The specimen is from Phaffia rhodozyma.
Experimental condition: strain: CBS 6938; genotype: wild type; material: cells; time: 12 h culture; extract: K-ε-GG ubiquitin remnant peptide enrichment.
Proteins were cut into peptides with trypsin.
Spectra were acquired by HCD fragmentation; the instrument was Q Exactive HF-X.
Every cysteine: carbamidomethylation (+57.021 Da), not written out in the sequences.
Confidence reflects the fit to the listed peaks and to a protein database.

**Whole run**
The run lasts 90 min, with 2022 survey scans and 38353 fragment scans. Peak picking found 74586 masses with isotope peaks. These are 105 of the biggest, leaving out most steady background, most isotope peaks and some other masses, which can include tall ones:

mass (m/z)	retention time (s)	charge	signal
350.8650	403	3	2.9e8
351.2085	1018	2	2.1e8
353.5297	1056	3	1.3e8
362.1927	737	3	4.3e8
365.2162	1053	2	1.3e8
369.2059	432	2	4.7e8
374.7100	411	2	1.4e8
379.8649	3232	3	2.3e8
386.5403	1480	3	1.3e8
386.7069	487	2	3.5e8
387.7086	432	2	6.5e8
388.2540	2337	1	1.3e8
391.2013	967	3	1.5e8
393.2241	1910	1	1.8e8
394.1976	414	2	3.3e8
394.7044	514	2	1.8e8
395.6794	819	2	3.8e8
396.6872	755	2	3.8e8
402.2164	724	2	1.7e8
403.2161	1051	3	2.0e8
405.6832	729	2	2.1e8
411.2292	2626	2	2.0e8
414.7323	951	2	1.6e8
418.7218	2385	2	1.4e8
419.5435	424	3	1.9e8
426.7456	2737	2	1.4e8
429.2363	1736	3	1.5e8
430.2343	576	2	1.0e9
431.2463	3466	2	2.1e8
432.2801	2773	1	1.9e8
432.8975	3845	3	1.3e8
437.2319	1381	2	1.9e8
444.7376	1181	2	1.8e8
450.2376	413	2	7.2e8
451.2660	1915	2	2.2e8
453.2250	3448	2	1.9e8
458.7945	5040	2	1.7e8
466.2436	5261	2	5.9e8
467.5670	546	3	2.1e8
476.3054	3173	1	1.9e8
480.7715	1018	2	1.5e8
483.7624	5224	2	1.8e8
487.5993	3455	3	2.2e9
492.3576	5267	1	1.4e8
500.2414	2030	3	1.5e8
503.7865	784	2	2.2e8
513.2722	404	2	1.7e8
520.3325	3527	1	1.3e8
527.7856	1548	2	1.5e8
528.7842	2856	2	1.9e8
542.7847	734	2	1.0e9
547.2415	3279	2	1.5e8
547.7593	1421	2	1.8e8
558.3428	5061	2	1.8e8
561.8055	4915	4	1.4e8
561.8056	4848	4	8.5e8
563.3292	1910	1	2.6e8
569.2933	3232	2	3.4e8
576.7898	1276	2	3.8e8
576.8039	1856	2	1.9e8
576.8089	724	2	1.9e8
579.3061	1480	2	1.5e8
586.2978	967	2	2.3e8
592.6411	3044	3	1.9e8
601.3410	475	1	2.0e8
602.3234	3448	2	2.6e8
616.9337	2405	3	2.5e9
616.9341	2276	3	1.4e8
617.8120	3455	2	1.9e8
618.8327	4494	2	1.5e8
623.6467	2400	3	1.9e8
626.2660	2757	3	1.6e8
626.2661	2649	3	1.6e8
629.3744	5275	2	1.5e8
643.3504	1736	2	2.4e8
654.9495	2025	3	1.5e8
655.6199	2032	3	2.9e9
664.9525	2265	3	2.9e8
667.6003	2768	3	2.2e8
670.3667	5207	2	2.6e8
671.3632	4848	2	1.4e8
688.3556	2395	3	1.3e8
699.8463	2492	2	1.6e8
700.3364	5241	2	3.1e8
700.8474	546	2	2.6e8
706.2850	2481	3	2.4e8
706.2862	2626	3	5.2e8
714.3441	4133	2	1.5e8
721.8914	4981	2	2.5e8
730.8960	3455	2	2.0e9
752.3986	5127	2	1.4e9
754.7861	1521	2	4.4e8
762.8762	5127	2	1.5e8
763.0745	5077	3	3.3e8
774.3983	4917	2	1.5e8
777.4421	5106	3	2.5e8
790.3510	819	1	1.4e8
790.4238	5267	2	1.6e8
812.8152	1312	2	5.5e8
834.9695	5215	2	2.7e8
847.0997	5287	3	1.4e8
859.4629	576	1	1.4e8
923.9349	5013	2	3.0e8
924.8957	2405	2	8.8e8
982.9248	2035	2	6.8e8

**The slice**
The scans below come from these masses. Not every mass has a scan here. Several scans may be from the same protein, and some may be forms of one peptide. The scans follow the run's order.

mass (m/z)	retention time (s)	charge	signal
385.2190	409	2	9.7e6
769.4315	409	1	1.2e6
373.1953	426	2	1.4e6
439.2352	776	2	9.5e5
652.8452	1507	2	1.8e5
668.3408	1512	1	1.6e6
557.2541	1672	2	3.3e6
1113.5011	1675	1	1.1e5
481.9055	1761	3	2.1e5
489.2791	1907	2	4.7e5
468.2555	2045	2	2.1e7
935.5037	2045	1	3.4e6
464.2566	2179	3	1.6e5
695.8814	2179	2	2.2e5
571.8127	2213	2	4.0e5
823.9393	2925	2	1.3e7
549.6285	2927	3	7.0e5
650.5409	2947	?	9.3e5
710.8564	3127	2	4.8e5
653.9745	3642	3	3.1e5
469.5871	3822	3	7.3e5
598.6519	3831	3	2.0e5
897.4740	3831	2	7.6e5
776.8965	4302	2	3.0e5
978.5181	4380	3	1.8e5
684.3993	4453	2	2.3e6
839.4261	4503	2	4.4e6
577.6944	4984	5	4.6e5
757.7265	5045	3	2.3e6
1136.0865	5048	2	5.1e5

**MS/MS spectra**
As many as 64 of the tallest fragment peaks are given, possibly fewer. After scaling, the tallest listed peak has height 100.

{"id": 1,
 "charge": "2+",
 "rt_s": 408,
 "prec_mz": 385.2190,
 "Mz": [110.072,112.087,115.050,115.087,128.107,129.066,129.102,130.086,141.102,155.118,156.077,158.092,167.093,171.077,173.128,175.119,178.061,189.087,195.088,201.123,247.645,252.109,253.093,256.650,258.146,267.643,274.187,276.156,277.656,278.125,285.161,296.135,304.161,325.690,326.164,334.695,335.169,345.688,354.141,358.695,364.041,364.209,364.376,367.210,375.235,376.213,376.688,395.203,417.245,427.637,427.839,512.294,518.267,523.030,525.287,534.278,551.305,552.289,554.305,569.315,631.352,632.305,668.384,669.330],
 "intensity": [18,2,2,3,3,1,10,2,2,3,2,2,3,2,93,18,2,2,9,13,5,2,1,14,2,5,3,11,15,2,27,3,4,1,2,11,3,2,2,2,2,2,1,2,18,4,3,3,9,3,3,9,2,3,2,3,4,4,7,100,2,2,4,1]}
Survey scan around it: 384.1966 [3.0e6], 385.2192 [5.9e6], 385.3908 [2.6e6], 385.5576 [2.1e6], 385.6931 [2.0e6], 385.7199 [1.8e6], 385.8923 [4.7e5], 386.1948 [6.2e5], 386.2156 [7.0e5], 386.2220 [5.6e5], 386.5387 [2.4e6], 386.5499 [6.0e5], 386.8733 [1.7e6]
Fragment annotation: 175.119 [y1 +R]; 274.187 [y2 +V]; 375.235 [y3 +T]; 512.294 [y4 +H]; 256.650 [y4²⁺]; 569.315 [y5 +G]; 285.161 [y5²⁺]; 668.384 [y6 +V]; 334.695 [y6²⁺]; 201.123 [b2 +TV]; 258.146 [b3 +G]; 395.203 [b4 +H]; 158.092 [y1-NH3]; 247.645 [y4-H2O²⁺]; 551.305 [y5-H2O]; 552.289 [y5-NH3]; 276.156 [y5-H2O²⁺]; 325.690 [y6-H2O²⁺]; 173.128 [a2]; 367.210 [a4]; 376.213 [parent-H2O²⁺]; 167.093 [int. GH-CO]; 195.088 [int. GH]; 278.125 [int. GHT-H2O]; 296.135 [int. GHT]; 110.072 [H immonium]; 112.087 [R-NH3 immonium]
Possible peptides:
  TVGHTVR: firm
From: Uncharacterized conserved protein (A0A0F7SFU7, Phaffia rhodozyma)

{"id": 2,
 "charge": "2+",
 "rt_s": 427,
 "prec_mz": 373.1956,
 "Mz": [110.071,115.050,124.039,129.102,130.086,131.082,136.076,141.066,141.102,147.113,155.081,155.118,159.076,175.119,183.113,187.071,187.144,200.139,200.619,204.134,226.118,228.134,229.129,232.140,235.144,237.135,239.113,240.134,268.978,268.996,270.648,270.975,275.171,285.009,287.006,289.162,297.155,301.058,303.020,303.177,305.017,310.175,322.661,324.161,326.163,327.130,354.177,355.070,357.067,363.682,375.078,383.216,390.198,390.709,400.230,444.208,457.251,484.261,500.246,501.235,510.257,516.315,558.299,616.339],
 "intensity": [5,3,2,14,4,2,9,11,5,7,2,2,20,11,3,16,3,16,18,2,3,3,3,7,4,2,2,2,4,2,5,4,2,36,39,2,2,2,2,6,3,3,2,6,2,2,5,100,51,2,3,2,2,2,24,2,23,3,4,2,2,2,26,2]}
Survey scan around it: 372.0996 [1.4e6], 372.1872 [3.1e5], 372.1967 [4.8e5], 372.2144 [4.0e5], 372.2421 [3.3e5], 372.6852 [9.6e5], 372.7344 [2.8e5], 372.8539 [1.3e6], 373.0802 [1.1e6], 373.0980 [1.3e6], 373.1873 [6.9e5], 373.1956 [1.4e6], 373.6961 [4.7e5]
Fragment annotation: 175.119 [y1 +R]; 232.140 [y2 +G]; 303.177 [y3 +A]; 616.339 [y6 +LAE]
Possible peptides:
  ELAEAGR: tentative
From: Oxysterol-binding protein (A0A0F7SPA0, Phaffia rhodozyma), if the peptide is right

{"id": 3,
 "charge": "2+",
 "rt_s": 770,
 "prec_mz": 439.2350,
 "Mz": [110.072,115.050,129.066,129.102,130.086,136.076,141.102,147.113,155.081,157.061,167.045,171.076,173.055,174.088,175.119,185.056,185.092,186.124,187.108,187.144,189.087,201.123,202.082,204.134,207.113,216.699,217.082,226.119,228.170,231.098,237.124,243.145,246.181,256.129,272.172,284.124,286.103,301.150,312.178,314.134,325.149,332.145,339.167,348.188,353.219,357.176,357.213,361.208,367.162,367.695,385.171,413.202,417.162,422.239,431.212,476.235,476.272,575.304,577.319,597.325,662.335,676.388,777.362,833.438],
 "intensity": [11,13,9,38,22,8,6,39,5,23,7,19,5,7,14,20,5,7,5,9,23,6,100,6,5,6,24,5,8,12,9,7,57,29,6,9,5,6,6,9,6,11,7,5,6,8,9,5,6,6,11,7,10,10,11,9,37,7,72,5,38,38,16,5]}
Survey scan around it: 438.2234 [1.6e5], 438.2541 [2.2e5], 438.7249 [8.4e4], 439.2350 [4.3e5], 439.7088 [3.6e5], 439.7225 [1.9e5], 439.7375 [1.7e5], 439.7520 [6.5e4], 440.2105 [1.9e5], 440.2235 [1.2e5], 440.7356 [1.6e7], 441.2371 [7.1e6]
Fragment annotation: 147.113 [y1 +K]; 246.181 [y2 +V]; 676.388 [y6]; 202.082 [b2 +SN]; 129.102 [y1-H2O]; 130.086 [y1-NH3]; 228.170 [y2-H2O]; 357.213 [y3-H2O]; 185.056 [b2-NH3]; 174.088 [a2]; 431.212 [int. LTSE]
Possible peptides:
  SNLTSEVK: tentative
From: Checkpoint RAD17-RFC complex, RAD17/RAD24 component (A0A0F7SQS8, Phaffia rhodozyma), if the peptide is right
Likely co-fragmented peptide: TDSVDDVK [z=2] - 217.082 [b2]; 361.208 [y3]; 476.235 [y4]; 575.304 [y5]; 662.335 [y6]; 777.362 [y7]

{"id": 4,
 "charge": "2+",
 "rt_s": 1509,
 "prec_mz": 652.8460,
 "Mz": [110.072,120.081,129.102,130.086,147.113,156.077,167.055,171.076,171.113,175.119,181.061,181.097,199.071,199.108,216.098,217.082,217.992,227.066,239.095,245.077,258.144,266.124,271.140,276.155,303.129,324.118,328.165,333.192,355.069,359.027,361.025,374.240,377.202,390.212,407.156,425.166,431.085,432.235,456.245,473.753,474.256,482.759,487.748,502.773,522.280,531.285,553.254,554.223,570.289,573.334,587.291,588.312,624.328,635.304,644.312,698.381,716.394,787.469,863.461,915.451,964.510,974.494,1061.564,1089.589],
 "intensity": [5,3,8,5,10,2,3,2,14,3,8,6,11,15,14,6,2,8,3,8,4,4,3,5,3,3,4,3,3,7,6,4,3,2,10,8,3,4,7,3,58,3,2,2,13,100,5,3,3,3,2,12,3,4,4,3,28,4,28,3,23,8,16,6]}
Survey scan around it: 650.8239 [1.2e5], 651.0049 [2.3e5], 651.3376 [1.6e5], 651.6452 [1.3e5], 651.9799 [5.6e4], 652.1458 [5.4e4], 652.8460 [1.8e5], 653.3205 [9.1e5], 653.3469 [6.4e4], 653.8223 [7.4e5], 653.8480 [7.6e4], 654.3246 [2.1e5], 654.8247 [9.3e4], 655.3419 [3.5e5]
Fragment annotation: 147.113 [y1 +K]; 374.240 [y3 +VQ]; 573.334 [y5 +AQ]; 787.469 [y7 +TL]; 1089.589 [y10 +SSQ]; 216.098 [b2 +SQ]; 303.129 [b3 +S]; 129.102 [y1-H2O]; 130.086 [y1-NH3]; 258.144 [y2-NH3]; 199.071 [b2-NH3]
Possible peptides:
  SQSSQTLAQVQK: fair
From: ATP synthase subunit 5, mitochondrial (A0A0F7SL48, Phaffia rhodozyma), if the peptide is right

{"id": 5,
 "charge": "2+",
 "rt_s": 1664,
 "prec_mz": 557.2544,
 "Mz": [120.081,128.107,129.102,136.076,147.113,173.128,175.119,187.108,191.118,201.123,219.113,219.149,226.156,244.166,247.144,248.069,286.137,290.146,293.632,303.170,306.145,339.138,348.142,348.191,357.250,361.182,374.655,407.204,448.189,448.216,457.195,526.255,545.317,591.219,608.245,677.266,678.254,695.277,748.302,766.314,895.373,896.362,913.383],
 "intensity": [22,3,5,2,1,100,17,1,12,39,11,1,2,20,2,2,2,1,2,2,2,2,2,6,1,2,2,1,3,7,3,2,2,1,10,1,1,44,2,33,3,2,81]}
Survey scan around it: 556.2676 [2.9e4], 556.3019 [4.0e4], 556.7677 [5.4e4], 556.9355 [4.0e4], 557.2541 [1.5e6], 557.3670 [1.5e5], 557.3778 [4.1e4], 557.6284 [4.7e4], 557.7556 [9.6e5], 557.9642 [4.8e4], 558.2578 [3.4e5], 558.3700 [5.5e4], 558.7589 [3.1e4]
Fragment annotation: 175.119 [y1 +R]; 290.146 [y2 +D]; 361.182 [y3 +A]; 448.216 [y4 +S]; 608.245 [y5 +C]; 695.277 [y6 +S]; 348.142 [y6²⁺]; 766.314 [y7 +A]; 913.383 [y8 +F]; 457.195 [y8²⁺]; 201.123 [b2 +TV]; 348.191 [b3 +F]; 591.219 [y5-NH3]; 677.266 [y6-H2O]; 678.254 [y6-NH3]; 339.138 [y6-H2O²⁺]; 748.302 [y7-H2O]; 374.655 [y7-H2O²⁺]; 895.373 [y8-H2O]; 896.362 [y8-NH3]; 448.189 [y8-H2O²⁺]; 173.128 [a2]; 191.118 [int. FA-CO]; 219.113 [int. FA]; 219.149 [int. VF-CO]; 247.144 [int. VF]; 248.069 [int. SC]; 306.145 [int. FAS]; 120.081 [F immonium]
Possible peptides:
  TVFASCSADR: firm
From: Glutamate-rich WD repeat-containing protein 1 (A0A0F7SII3, Phaffia rhodozyma)

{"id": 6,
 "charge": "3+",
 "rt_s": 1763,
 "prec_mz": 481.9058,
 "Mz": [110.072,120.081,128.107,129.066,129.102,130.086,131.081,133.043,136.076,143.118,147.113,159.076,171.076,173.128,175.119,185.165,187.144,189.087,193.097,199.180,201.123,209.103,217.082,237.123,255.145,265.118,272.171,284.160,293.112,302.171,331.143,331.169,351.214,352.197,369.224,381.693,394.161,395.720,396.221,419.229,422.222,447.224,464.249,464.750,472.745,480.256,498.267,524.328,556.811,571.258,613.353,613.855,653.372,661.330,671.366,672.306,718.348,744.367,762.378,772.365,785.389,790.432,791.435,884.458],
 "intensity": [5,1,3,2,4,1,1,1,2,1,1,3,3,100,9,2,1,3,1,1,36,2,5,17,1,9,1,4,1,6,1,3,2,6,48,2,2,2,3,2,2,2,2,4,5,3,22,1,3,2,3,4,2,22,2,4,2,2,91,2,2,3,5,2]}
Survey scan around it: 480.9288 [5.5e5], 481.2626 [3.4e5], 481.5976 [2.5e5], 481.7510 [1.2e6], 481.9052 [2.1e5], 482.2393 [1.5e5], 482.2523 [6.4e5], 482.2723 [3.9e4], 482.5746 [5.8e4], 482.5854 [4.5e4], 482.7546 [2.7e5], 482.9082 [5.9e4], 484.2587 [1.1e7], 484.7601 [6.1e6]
Fragment annotation: no ion series assigned
Possible peptides: not identified
Some peaks fit a peptide that may have been co-isolated: TVTYEPPR [z=2] - 175.119 [y1]; 201.123 [b2]; 272.171 [y2]; 302.171 [b3]; 369.224 [y3]; 498.267 [y4]; 661.330 [y5]; 762.378 [y6]

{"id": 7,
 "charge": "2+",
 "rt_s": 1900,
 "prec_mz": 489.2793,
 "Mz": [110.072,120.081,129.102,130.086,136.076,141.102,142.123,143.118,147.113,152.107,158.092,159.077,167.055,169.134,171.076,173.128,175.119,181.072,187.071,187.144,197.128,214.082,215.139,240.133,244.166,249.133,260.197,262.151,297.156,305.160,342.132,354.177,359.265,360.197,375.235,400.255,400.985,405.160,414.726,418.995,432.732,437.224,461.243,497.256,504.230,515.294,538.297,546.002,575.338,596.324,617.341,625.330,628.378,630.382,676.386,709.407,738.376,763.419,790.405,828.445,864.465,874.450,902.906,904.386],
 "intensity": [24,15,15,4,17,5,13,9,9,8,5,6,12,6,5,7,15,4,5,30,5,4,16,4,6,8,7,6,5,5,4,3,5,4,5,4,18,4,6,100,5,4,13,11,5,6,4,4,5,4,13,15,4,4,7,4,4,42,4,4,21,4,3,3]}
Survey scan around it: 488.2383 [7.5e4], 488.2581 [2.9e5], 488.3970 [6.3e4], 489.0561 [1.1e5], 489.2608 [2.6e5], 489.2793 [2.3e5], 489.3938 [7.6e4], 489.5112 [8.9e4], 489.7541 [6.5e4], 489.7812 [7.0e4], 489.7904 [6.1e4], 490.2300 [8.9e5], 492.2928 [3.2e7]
Fragment annotation: 147.113 [y1 +K]; 260.197 [y2 +L]; 359.265 [y3 +V]; 575.338 [y5 +SE]; 676.386 [y6 +T]; 763.419 [y7 +S]; 864.465 [y8 +T]; 432.732 [y8²⁺]; 215.139 [b2 +LT]; 129.102 [y1-H2O]; 130.086 [y1-NH3]; 197.128 [b2-H2O]; 187.144 [a2]; 405.160 [int. STSE]
Possible peptides:
  LTSTSEVLK: firm
From: ATP synthase subunit 5, mitochondrial (A0A0F7SL48, Phaffia rhodozyma)

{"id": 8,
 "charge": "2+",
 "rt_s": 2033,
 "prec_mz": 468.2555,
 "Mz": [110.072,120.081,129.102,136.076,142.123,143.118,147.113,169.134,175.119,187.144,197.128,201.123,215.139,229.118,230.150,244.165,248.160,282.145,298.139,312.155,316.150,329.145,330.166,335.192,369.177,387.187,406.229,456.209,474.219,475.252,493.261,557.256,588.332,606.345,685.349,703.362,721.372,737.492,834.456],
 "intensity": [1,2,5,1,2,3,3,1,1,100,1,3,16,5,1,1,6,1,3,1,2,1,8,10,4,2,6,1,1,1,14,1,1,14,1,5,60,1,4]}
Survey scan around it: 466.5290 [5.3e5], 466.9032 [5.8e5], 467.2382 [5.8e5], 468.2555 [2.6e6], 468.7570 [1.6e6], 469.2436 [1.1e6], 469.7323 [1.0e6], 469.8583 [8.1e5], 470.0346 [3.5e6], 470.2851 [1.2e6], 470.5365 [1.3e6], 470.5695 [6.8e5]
Fragment annotation: 147.113 [y1 +K]; 248.160 [y2 +T]; 335.192 [y3 +S]; 406.229 [y4 +A]; 493.261 [y5 +S]; 606.345 [y6 +L]; 721.372 [y7 +D]; 834.456 [y8 +L]; 215.139 [b2 +TL]; 330.166 [b3 +D]; 129.102 [y1-H2O]; 230.150 [y2-H2O]; 475.252 [y5-H2O]; 588.332 [y6-H2O]; 703.362 [y7-H2O]; 197.128 [b2-H2O]; 312.155 [b3-H2O]; 187.144 [a2]; 201.123 [int. LS]; 229.118 [int. LD]; 298.139 [int. DLS-H2O]; 316.150 [int. DLS]; 387.187 [int. DLSA]
Possible peptides:
  TLDLSASTK: firm
From: ATP synthase subunit 5, mitochondrial (A0A0F7SL48, Phaffia rhodozyma)

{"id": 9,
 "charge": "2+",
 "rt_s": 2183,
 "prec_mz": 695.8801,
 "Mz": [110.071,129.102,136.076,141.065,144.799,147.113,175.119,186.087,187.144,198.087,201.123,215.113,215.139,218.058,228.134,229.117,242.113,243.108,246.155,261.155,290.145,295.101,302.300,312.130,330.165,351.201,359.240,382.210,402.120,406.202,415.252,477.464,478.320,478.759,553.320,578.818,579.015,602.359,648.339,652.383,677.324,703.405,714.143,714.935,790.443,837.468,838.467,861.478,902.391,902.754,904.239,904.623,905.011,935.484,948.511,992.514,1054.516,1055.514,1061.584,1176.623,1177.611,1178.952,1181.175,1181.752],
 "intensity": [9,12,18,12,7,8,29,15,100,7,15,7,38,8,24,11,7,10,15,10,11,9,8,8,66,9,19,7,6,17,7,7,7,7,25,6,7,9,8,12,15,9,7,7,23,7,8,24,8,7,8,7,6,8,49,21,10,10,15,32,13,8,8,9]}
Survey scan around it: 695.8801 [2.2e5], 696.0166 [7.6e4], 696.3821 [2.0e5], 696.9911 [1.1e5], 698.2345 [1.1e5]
Relative to scan 8, this peptide measures about 455.25 Da heavier. Recurring here: scan 8's b2, b3 and y1. Shifted by that mass: that scan's y2 to 703.405 (y5 here), y3 to 790.443 (y6 here), y4 to 861.478 (y7 here), y5 to 948.511 (y8 here), y6 to 1061.584 (y9 here).
Fragment annotation: 147.113 [y1 +K]; 261.155 [y2 +N]; 602.359 [y4 +K[GG]V]; 703.405 [y5 +T]; 790.443 [y6 +S]; 861.478 [y7 +A]; 948.511 [y8 +S]; 1061.584 [y9 +L]; 1176.623 [y10 +D]; 215.139 [b2 +TL]; 330.165 [b3 +D]; 129.102 [y1-H2O]; 187.144 [a2]; 201.123 [int. LS]; 229.117 [int. LD]
Possible peptides:
  TLDLSASTK[GG]VNK: firm
From: ATP synthase subunit 5, mitochondrial (A0A0F7SL48, Phaffia rhodozyma)

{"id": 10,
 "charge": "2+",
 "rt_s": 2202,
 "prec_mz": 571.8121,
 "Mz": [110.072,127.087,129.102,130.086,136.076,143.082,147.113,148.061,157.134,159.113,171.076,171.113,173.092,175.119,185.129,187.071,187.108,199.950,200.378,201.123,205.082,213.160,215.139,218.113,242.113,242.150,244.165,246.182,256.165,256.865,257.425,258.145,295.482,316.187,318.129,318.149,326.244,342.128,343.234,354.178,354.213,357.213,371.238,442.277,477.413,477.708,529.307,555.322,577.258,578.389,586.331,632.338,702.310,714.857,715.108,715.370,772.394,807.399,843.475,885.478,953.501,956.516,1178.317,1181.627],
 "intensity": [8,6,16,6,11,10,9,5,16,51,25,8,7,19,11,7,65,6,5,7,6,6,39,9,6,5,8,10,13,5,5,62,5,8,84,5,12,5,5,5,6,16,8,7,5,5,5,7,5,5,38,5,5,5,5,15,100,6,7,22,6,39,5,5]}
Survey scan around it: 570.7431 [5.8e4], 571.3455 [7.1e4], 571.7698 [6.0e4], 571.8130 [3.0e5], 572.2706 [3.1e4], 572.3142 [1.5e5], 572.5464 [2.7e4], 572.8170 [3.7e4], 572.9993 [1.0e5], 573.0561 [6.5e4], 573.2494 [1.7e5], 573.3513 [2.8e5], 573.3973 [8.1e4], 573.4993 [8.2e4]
Fragment annotation: 175.119 [y1 +R]; 371.238 [y3 +PV]; 442.277 [y4 +A]; 529.307 [y5 +S]; 586.331 [y6 +G]; 715.370 [y7 +E]; 885.478 [y9 +LG]; 956.516 [y10 +A]; 187.108 [b2 +SV]; 258.145 [b3 +A]; 354.213 [y3-NH3]; 159.113 [a2]; 157.134 [int. AL-CO]; 171.113 [int. VA]; 185.129 [int. AL]; 187.071 [int. GE]; 242.150 [int. ALG]
Possible peptides:
  SVALGEGSAPVR: firm
From: Glutamate-rich WD repeat-containing protein 1 (A0A0F7SII3, Phaffia rhodozyma)

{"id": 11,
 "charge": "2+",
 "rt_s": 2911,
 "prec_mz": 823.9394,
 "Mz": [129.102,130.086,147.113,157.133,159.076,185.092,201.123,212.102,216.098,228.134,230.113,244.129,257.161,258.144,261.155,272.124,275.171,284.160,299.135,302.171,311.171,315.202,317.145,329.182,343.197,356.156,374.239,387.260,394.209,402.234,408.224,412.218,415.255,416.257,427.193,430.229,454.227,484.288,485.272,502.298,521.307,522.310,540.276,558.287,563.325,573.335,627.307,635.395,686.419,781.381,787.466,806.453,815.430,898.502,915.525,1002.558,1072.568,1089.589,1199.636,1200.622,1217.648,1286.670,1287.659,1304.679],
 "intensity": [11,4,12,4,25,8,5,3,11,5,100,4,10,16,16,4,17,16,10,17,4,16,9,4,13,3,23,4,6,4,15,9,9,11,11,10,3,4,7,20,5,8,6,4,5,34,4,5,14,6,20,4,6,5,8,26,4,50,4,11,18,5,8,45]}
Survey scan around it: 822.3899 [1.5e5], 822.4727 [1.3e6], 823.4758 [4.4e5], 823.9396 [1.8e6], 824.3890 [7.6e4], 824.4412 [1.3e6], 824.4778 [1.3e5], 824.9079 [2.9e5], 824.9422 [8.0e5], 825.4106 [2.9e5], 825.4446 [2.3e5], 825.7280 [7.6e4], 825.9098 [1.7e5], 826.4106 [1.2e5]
Fragment annotation: 147.113 [y1 +K]; 275.171 [y2 +Q]; 374.239 [y3 +V]; 502.298 [y4 +Q]; 573.335 [y5 +A]; 686.419 [y6 +L]; 787.466 [y7 +T]; 915.525 [y8 +Q]; 1002.558 [y9 +S]; 1089.589 [y10 +S]; 1217.648 [y11 +Q]; 1304.679 [y12 +S]; 159.076 [b2 +TG]; 230.113 [b3 +A]; 343.197 [b4 +L]; 430.229 [b5 +S]; 558.287 [b6 +Q]; 129.102 [y1-H2O]; 130.086 [y1-NH3]; 257.161 [y2-H2O]; 258.144 [y2-NH3]; 484.288 [y4-H2O]; 485.272 [y4-NH3]; 898.502 [y8-NH3]; 1072.568 [y10-NH3]; 1199.636 [y11-H2O]; 1200.622 [y11-NH3]; 1286.670 [y12-H2O]; 1287.659 [y12-NH3]; 212.102 [b3-H2O]; 412.218 [b5-H2O]; 540.276 [b6-H2O]; 627.307 [b7-H2O]; 315.202 [a4]; 402.234 [a5]; 815.430 [parent-NH3²⁺]; 201.123 [int. LS]; 216.098 [int. SQ]; 228.134 [int. QV]; 299.135 [int. SQT-H2O]; 311.171 [int. LSQ-H2O]; 317.145 [int. SQT]; 329.182 [int. LSQ]
Possible peptides:
  TGALSQSSQTLAQVQK: firm
From: ATP synthase subunit 5, mitochondrial (A0A0F7SL48, Phaffia rhodozyma)

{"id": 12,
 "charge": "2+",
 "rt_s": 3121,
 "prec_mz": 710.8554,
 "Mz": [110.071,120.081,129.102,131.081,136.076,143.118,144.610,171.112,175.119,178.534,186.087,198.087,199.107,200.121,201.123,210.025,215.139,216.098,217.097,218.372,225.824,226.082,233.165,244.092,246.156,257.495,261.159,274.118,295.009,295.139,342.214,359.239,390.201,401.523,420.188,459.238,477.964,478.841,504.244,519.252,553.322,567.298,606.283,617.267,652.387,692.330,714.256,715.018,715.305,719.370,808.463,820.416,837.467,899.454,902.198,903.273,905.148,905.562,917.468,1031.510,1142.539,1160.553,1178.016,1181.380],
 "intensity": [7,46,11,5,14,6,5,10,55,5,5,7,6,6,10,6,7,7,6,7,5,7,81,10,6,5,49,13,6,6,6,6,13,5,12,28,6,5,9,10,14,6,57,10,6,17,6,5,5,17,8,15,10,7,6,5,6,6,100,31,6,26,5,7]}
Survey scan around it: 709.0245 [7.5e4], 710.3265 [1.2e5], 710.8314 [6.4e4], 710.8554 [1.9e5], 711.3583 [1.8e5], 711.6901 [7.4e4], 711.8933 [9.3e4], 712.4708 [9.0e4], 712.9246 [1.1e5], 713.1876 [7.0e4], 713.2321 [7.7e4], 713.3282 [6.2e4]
Fragment annotation: 175.119 [y1 +R]; 519.252 [y4 +SQE]; 606.283 [y5 +S]; 719.370 [y6 +I]; 820.416 [y7 +T]; 917.468 [y8 +P]; 459.238 [y8²⁺]; 1031.510 [y9 +N]; 1160.553 [y10 +E]; 261.159 [b2 +FL]; 390.201 [b3 +E]; 504.244 [b4 +N]; 899.454 [y8-H2O]; 1142.539 [y10-H2O]; 233.165 [a2]; 171.112 [int. PT-CO]; 198.087 [int. SQ-H2O]; 199.107 [int. PT]; 201.123 [int. IS]; 215.139 [int. TI]; 216.098 [int. SQ]; 226.082 [int. EN-H2O]; 244.092 [int. EN]; 120.081 [F immonium]
Possible peptides:
  FLENPTISSQER: firm
From: ATP synthase subunit 5, mitochondrial (A0A0F7SL48, Phaffia rhodozyma)

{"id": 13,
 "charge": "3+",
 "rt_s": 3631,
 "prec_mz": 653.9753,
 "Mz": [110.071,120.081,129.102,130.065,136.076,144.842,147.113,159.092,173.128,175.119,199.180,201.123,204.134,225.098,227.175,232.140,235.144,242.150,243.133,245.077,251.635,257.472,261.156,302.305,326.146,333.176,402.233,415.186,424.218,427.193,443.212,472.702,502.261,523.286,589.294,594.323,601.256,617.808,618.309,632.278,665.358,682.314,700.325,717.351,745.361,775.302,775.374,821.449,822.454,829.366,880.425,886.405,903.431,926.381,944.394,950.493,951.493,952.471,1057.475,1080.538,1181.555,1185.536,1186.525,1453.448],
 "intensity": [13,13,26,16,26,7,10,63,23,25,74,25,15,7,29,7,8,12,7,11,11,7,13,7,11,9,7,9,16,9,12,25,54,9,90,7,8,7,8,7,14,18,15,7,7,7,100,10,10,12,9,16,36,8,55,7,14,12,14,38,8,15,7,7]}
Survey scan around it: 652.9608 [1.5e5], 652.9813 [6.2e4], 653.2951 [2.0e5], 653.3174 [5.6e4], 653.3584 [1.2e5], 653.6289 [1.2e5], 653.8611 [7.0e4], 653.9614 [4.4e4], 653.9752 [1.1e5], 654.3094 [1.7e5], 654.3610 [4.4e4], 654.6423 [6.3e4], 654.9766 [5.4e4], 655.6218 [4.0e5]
Fragment annotation: 175.119 [y1 +R]; 502.261 [y4 +PTE]; 251.635 [y4²⁺]; 589.294 [y5 +S]; 775.374 [y6 +W]; 903.431 [y7 +Q]; 326.146 [b3 +TSH]; 427.193 [b4 +T]; 601.256 [b6 +SS]; 700.325 [b7 +V]; 829.366 [b8 +E]; 415.186 [b8²⁺]; 944.394 [b9 +D]; 472.702 [b9²⁺]; 1057.475 [b10 +L]; 1185.536 [b11 +Q]; 443.212 [y7-H2O²⁺]; 682.314 [b7-H2O]; 926.381 [b9-H2O]; 225.098 [int. SH]; 242.150 [int. LQ]; 245.077 [int. ED]; 110.071 [H immonium]; 159.092 [W immonium]
Possible peptides:
  TSHTSSVEDLQWSPTER: firm
From: Glutamate-rich WD repeat-containing protein 1 (A0A0F7SII3, Phaffia rhodozyma)

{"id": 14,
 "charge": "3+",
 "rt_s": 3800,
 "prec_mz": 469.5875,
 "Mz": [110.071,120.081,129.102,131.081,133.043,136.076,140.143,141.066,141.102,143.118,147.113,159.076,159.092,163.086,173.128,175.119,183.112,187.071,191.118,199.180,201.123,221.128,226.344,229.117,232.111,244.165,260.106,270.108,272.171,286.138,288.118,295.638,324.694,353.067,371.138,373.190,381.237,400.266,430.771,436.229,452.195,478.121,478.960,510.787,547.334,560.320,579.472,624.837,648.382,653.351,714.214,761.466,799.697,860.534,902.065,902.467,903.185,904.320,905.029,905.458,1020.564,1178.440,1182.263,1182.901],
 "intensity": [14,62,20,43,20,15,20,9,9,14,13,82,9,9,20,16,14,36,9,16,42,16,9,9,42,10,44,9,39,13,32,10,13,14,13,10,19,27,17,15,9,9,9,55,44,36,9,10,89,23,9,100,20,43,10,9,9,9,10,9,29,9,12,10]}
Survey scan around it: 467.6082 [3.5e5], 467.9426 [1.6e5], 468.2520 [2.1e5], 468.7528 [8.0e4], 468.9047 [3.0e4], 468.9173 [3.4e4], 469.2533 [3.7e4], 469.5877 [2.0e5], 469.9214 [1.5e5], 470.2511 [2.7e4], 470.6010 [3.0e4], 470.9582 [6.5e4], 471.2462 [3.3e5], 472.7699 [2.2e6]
Fragment annotation: 175.119 [y1 +R]; 272.171 [y2 +P]; 400.266 [y3 +K]; 547.334 [y4 +F]; 648.382 [y5 +T]; 324.694 [y5²⁺]; 761.466 [y6 +L]; 381.237 [y6²⁺]; 860.534 [y7 +V]; 430.771 [y7²⁺]; 1020.564 [y8 +C]; 510.787 [y8²⁺]; 560.320 [y9²⁺ +V]; 624.837 [y10²⁺ +E]; 653.351 [y11²⁺ +G]; 159.076 [b2 +TG]; 288.118 [b3 +E]; 141.066 [b2-H2O]; 270.108 [b3-H2O]; 131.081 [a2]; 187.071 [int. GE]; 201.123 [int. EV-CO]; 229.117 [int. EV]; 232.111 [int. VC-CO]; 260.106 [int. VC]; 286.138 [int. GEV]; 373.190 [int. CVL]; 120.081 [F immonium]; 133.043 [C(cam) immonium]
Possible peptides:
  TGEVCVLTFKPR: firm
From: Oxysterol-binding protein (A0A0F7SPA0, Phaffia rhodozyma)

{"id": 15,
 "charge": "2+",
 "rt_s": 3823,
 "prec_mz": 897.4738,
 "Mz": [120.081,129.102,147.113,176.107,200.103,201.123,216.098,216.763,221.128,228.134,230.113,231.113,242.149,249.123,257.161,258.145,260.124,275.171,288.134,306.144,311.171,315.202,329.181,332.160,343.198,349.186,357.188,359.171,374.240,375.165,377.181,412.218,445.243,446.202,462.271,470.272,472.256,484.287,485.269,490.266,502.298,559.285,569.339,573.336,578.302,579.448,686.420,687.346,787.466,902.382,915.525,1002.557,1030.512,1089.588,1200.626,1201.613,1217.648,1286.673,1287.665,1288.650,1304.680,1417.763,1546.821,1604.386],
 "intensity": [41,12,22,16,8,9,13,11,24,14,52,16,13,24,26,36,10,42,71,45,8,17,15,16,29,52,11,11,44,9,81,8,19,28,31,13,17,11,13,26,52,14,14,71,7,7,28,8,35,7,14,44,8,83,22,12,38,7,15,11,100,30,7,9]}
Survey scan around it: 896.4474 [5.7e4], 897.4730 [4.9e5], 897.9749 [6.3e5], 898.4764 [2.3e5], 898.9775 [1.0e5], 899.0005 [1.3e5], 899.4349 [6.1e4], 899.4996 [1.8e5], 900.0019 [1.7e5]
Compared with scan 11, this peptide measures about 147.07 Da heavier. The peaks in common include scan 11's y5, y6, y7, y8, y9, y10, y11 and y12. Moved by the same mass: scan 11's b2 to 306.144 (b3 here), b3 to 377.181 (b4 here), b4 to 490.266 (b5 here).
Fragment annotation: 147.113 [y1 +K]; 275.171 [y2 +Q]; 374.240 [y3 +V]; 502.298 [y4 +Q]; 573.336 [y5 +A]; 686.420 [y6 +L]; 787.466 [y7 +T]; 915.525 [y8 +Q]; 1002.557 [y9 +S]; 1089.588 [y10 +S]; 1217.648 [y11 +Q]; 1304.680 [y12 +S]; 1417.763 [y13 +L]; 249.123 [b2 +FT]; 306.144 [b3 +G]; 377.181 [b4 +A]; 490.266 [b5 +L]; 129.102 [y1-H2O]; 257.161 [y2-H2O]; 258.145 [y2-NH3]; 484.287 [y4-H2O]; 485.269 [y4-NH3]; 1200.626 [y11-NH3]; 1286.673 [y12-H2O]; 231.113 [b2-H2O]; 288.134 [b3-H2O]; 359.171 [b4-H2O]; 472.256 [b5-H2O]; 559.285 [b6-H2O]; 687.346 [b7-H2O]; 221.128 [a2]; 349.186 [a4]; 462.271 [a5]; 200.103 [int. AQ]; 201.123 [int. LS]; 216.098 [int. SQ]; 228.134 [int. QV]; 230.113 [int. QT]; 242.149 [int. GAL]; 311.171 [int. LSQ-H2O]; 329.181 [int. LSQ]; 343.198 [int. QTL]; 120.081 [F immonium]
Possible peptides:
  FTGALSQSSQTLAQVQK: firm
From: ATP synthase subunit 5, mitochondrial (A0A0F7SL48, Phaffia rhodozyma)

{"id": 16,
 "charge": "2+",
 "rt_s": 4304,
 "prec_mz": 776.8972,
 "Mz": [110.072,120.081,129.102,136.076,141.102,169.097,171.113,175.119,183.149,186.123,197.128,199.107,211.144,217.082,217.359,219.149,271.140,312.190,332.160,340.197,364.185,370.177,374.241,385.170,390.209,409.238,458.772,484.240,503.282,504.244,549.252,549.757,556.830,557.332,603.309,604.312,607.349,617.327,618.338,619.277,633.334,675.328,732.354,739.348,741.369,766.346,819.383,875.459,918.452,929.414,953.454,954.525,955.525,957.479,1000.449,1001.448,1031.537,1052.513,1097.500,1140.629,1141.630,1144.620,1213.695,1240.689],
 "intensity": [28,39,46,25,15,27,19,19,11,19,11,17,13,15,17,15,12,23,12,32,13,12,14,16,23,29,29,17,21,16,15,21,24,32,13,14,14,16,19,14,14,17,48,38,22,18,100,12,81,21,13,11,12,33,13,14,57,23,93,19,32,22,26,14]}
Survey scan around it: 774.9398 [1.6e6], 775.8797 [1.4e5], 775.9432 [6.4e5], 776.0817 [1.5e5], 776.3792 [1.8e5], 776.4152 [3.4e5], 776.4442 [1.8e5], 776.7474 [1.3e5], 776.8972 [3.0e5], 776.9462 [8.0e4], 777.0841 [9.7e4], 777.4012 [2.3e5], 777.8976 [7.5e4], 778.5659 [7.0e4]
Fragment annotation: 374.241 [y4]; 503.282 [y5 +E]; 675.328 [y7 +GD]; 732.354 [y8 +G]; 819.383 [y9 +S]; 918.452 [y10 +V]; 1031.537 [y11 +L]; 1144.620 [y12 +L]; 129.102 [y1-H2O]; 504.244 [b5-H2O]; 617.327 [b6-H2O]; 364.185 [int. SYL]; 136.076 [Y immonium]
Possible peptides:
  GTSYLLVSGGDEGGLK: firm
From: Glutamate-rich WD repeat-containing protein 1 (A0A0F7SII3, Phaffia rhodozyma)

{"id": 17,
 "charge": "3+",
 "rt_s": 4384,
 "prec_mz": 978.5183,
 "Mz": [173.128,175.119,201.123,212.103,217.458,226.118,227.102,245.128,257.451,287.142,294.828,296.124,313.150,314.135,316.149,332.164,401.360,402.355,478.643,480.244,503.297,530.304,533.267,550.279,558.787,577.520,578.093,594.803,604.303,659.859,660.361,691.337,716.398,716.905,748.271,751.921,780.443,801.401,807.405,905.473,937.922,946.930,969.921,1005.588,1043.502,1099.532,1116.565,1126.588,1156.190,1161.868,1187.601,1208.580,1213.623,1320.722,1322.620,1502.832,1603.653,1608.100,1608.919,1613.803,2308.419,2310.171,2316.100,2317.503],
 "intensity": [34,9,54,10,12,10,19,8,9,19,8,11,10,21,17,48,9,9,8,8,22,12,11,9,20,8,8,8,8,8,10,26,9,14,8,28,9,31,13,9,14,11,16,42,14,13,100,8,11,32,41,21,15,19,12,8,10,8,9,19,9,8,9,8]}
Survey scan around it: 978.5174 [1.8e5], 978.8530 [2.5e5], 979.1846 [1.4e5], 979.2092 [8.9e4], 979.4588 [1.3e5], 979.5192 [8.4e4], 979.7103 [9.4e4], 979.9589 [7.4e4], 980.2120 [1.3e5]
Fragment annotation: 533.267 [y5]; 604.303 [y6 +A]; 691.337 [y7 +S]; 905.473 [y9 +TI]; 1116.565 [y11 +PN]; 558.787 [y11²⁺]; 1187.601 [y12 +A]; 1613.803 [y16]; 807.405 [y16²⁺]; 201.123 [b2 +SL]; 316.149 [b3 +D]; 1320.722 [b11]; 1099.532 [y11-NH3]; 550.279 [y11-NH3²⁺]; 173.128 [a2]; 296.124 [int. PES-H2O]; 313.150 [int. PNT]; 314.135 [int. PES]
Possible peptides:
  SLDPPK[GG]PKPFVPESIAPNTISASANNK: tentative
  SLDPPKPK[GG]PFVPESIAPNTISASANNK: speculative
Too few site-determining ions to place the modification firmly.
From: Histone deacetylase 3 (A0A0F7SK44, Phaffia rhodozyma)

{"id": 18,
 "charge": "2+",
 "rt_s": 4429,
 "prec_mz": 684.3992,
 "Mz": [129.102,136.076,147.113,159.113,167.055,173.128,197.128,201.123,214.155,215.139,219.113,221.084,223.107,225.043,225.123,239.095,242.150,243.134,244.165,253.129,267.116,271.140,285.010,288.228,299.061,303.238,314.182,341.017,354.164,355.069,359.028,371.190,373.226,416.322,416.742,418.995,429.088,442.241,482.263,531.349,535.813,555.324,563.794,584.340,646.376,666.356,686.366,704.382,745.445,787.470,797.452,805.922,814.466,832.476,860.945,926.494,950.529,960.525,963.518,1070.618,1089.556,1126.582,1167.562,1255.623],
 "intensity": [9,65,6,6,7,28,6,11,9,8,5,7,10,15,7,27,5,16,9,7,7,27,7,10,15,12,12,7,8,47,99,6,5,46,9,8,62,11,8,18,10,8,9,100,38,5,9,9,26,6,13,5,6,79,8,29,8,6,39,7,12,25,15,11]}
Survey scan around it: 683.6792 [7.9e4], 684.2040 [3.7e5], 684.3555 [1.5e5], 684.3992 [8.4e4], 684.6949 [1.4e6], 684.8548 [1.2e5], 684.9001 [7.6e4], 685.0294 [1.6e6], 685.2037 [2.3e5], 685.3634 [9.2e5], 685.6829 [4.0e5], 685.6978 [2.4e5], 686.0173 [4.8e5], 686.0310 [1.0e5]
Fragment annotation: 147.113 [y1 +K]; 1070.618 [y10]; 535.813 [y10²⁺]; 584.340 [y11²⁺ +P]; 201.123 [b2 +VT]; 129.102 [y1-H2O]; 173.128 [a2]
Possible peptides:
  VTPPLQLQSLSGK: good
From: ATP synthase subunit 5, mitochondrial (A0A0F7SL48, Phaffia rhodozyma)

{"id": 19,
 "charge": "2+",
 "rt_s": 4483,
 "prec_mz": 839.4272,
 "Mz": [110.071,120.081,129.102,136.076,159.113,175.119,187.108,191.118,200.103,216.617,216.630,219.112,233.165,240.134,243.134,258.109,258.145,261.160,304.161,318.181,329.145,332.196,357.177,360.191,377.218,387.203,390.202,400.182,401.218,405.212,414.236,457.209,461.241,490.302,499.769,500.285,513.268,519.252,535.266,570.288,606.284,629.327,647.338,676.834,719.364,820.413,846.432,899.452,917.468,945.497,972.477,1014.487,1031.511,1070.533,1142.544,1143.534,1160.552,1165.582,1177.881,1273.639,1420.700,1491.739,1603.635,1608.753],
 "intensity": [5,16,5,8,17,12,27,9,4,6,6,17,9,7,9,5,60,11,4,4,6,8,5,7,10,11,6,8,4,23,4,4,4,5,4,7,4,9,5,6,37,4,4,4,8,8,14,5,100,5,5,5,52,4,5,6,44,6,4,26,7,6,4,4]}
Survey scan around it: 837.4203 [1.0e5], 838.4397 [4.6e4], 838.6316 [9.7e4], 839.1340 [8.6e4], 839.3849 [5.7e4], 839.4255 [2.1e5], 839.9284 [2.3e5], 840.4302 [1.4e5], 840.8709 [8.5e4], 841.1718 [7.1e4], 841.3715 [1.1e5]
Relative to scan 12, this peptide measures about 257.14 Da heavier. The peaks in common include that scan's y1, y4, y5, y6, y7, y8, y9 and y10. Shifted by that mass: that scan's b3 to 647.338 (b6 here).
Fragment annotation: 175.119 [y1 +R]; 304.161 [y2 +E]; 519.252 [y4 +SQ]; 606.284 [y5 +S]; 719.364 [y6 +I]; 820.413 [y7 +T]; 917.468 [y8 +P]; 1031.511 [y9 +N]; 1160.552 [y10 +E]; 1273.639 [y11 +L]; 1420.700 [y12 +F]; 1491.739 [y13 +A]; 187.108 [b2 +SV]; 258.145 [b3 +A]; 405.212 [b4 +F]; 647.338 [b6 +LE]; 899.452 [y8-H2O]; 1014.487 [y9-NH3]; 1142.544 [y10-H2O]; 1143.534 [y10-NH3]; 240.134 [b3-H2O]; 387.203 [b4-H2O]; 500.285 [b5-H2O]; 629.327 [b6-H2O]; 159.113 [a2]; 377.218 [a4]; 191.118 [int. AF-CO]; 219.112 [int. AF]; 233.165 [int. FL-CO]; 243.134 [int. LE]; 258.109 [int. QE]; 261.160 [int. FL]; 318.181 [int. VAF]; 332.196 [int. AFL]; 357.177 [int. LEN]; 390.202 [int. FLE]; 461.241 [int. AFLE]; 120.081 [F immonium]
Possible peptides:
  SVAFLENPTISSQER: firm
From: ATP synthase subunit 5, mitochondrial (A0A0F7SL48, Phaffia rhodozyma)

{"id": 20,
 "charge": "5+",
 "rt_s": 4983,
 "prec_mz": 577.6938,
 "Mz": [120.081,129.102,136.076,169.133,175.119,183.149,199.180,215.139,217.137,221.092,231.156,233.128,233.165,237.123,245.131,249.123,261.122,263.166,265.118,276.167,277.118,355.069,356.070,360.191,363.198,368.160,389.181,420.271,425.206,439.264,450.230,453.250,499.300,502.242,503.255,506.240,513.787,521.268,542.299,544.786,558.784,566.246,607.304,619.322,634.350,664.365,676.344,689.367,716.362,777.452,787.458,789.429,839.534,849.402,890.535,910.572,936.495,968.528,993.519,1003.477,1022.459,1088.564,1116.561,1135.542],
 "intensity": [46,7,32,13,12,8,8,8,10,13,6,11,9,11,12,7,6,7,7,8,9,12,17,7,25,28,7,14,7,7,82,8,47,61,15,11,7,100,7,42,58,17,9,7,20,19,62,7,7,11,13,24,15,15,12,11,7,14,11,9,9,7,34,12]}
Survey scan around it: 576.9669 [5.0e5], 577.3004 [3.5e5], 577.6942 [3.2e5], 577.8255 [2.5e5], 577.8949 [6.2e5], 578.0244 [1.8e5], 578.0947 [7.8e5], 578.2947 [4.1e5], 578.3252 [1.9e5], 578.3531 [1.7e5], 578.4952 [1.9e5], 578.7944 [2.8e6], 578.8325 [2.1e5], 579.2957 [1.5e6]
Fragment annotation: 175.119 [y1 +R]; 276.167 [y2 +T]; 363.198 [y3 +S]; 450.230 [y4 +S]; 521.268 [y5 +A]; 634.350 [y6 +L]; 689.367 [b6]; 849.402 [b7 +C]; 425.206 [b7²⁺]; 1003.477 [b9 +PG]; 502.242 [b9²⁺]; 1116.561 [b10 +I]; 558.784 [b10²⁺]; 607.304 [b11²⁺ +P]; 503.255 [y5-H2O]; 1088.564 [a10]; 233.128 [int. PY-CO]; 249.123 [int. FE-CO]; 261.122 [int. PY]; 277.118 [int. FE]; 389.181 [int. PYQ]; 120.081 [F immonium]; 136.076 [Y immonium]
Possible peptides:
  LSTHLHCPGIPYQDK[GG]FELLASSTR: good
From: Oxysterol-binding protein (A0A0F7SPA0, Phaffia rhodozyma)

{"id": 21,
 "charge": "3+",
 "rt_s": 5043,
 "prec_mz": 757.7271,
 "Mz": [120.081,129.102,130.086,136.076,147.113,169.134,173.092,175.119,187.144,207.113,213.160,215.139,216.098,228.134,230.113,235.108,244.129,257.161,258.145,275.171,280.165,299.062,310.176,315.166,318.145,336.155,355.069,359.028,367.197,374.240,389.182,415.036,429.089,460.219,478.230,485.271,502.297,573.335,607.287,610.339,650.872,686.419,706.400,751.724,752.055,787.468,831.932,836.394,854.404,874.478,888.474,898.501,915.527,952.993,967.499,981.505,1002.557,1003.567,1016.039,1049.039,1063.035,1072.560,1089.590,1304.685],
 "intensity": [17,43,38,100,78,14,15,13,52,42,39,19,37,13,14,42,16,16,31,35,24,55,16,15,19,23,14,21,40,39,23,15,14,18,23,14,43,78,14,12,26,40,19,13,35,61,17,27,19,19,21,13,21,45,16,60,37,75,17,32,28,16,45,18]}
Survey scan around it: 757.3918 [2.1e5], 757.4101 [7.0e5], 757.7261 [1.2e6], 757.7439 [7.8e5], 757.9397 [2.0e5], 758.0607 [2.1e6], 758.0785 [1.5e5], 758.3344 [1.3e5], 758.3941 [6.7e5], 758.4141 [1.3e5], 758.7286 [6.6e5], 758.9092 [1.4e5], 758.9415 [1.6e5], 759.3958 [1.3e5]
Against scan 15, the neutral mass is about 477.23 Da heavier. The peaks in common include scan 15's y4, y5, y6, y7, y8, y9, y10 and y12. Shifted by that mass: scan 15's b4 to 854.404 (b9 here).
Fragment annotation: 147.113 [y1 +K]; 275.171 [y2 +Q]; 374.240 [y3 +V]; 502.297 [y4 +Q]; 573.335 [y5 +A]; 686.419 [y6 +L]; 787.468 [y7 +T]; 915.527 [y8 +Q]; 1002.557 [y9 +S]; 1089.590 [y10 +S]; 1304.685 [y12 +SQ]; 235.108 [b2 +YA]; 336.155 [b3 +T]; 478.230 [b5 +AA]; 854.404 [b9]; 129.102 [y1-H2O]; 130.086 [y1-NH3]; 257.161 [y2-H2O]; 258.145 [y2-NH3]; 485.271 [y4-NH3]; 898.501 [y8-NH3]; 1072.560 [y10-NH3]; 888.474 [y17-H2O²⁺]; 318.145 [b3-H2O]; 389.182 [b4-H2O]; 460.219 [b5-H2O]; 607.287 [b6-H2O]; 836.394 [b9-H2O]; 207.113 [a2]; 751.724 [parent-H2O³⁺]; 752.055 [parent-NH3³⁺]; 173.092 [int. AT]; 187.144 [int. TL-CO]; 215.139 [int. TL]; 216.098 [int. SQ]; 228.134 [int. QV]; 230.113 [int. QT]; 244.129 [int. ATA]; 315.166 [int. ATAA]; 120.081 [F immonium]; 136.076 [Y immonium]
Possible peptides:
  YATAAFTGALSQSSQTLAQVQK: firm
From: ATP synthase subunit 5, mitochondrial (A0A0F7SL48, Phaffia rhodozyma)

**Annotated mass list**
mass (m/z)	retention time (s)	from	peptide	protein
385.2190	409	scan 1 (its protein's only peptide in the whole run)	TVGHTVR	Uncharacterized conserved protein (A0A0F7SFU7) (rests on one peptide)
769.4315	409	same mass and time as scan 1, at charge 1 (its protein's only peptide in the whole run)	TVGHTVR	Uncharacterized conserved protein (A0A0F7SFU7) (rests on one peptide)
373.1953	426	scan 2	ELAEAGR (only a guess)	Oxysterol-binding protein (A0A0F7SPA0), if the peptide is right
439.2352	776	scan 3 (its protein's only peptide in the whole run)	SNLTSEVK (only a guess)	Checkpoint RAD17-RFC complex, RAD17/RAD24 component (A0A0F7SQS8), if the peptide is right (rests on one peptide)
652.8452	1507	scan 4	SQSSQTLAQVQK (uncertain)	ATP synthase subunit 5, mitochondrial (A0A0F7SL48), if the peptide is right
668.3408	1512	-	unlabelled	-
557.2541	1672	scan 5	TVFASCSADR	Glutamate-rich WD repeat-containing protein 1 (A0A0F7SII3)
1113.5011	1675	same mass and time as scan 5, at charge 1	TVFASCSADR	Glutamate-rich WD repeat-containing protein 1 (A0A0F7SII3)
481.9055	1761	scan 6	unlabelled	-
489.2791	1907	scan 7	LTSTSEVLK	ATP synthase subunit 5, mitochondrial (A0A0F7SL48)
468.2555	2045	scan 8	TLDLSASTK	ATP synthase subunit 5, mitochondrial (A0A0F7SL48)
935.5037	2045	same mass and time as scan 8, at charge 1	TLDLSASTK	ATP synthase subunit 5, mitochondrial (A0A0F7SL48)
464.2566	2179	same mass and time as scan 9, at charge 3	TLDLSASTK[GG]VNK	ATP synthase subunit 5, mitochondrial (A0A0F7SL48)
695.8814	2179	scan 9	TLDLSASTK[GG]VNK	ATP synthase subunit 5, mitochondrial (A0A0F7SL48)
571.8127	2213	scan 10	SVALGEGSAPVR	Glutamate-rich WD repeat-containing protein 1 (A0A0F7SII3)
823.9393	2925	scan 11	TGALSQSSQTLAQVQK	ATP synthase subunit 5, mitochondrial (A0A0F7SL48)
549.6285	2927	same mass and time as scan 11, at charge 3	TGALSQSSQTLAQVQK	ATP synthase subunit 5, mitochondrial (A0A0F7SL48)
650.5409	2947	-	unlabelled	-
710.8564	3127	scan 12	FLENPTISSQER	ATP synthase subunit 5, mitochondrial (A0A0F7SL48)
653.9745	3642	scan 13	TSHTSSVEDLQWSPTER	Glutamate-rich WD repeat-containing protein 1 (A0A0F7SII3)
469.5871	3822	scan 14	TGEVCVLTFKPR	Oxysterol-binding protein (A0A0F7SPA0)
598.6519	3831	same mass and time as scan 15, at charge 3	FTGALSQSSQTLAQVQK	ATP synthase subunit 5, mitochondrial (A0A0F7SL48)
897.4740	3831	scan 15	FTGALSQSSQTLAQVQK	ATP synthase subunit 5, mitochondrial (A0A0F7SL48)
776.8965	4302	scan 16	GTSYLLVSGGDEGGLK	Glutamate-rich WD repeat-containing protein 1 (A0A0F7SII3)
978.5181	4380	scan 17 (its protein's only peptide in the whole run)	SLDPPK[GG]PKPFVPESIAPNTISASANNK (site uncertain)	Histone deacetylase 3 (A0A0F7SK44) (rests on one peptide)
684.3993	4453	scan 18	VTPPLQLQSLSGK	ATP synthase subunit 5, mitochondrial (A0A0F7SL48)
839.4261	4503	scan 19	SVAFLENPTISSQER	ATP synthase subunit 5, mitochondrial (A0A0F7SL48)
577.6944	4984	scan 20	LSTHLHCPGIPYQDK[GG]FELLASSTR	Oxysterol-binding protein (A0A0F7SPA0)
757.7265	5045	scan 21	YATAAFTGALSQSSQTLAQVQK	ATP synthase subunit 5, mitochondrial (A0A0F7SL48)
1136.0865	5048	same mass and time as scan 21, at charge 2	YATAAFTGALSQSSQTLAQVQK	ATP synthase subunit 5, mitochondrial (A0A0F7SL48)

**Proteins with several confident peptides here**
- Scans 5, 10, 13 and 16: 4 peptides of Glutamate-rich WD repeat-containing protein 1 (A0A0F7SII3, Phaffia rhodozyma). These scans cover residues 21-32, 325-351 and 385-400 of its 516 residues.
- Scans 7, 8, 9, 11, 12, 15, 18, 19 and 21: 9 peptides of ATP synthase subunit 5, mitochondrial (A0A0F7SL48, Phaffia rhodozyma). These scans cover residues 22-56, 71-85, 116-124 and 192-203 of its 212 residues. Scan 4 may belong here too.
- Scans 14 and 20: 2 peptides of Oxysterol-binding protein (A0A0F7SPA0, Phaffia rhodozyma). These scans cover residues 467-490 and 1003-1014 of its 1222 residues. Scan 2 may belong here too.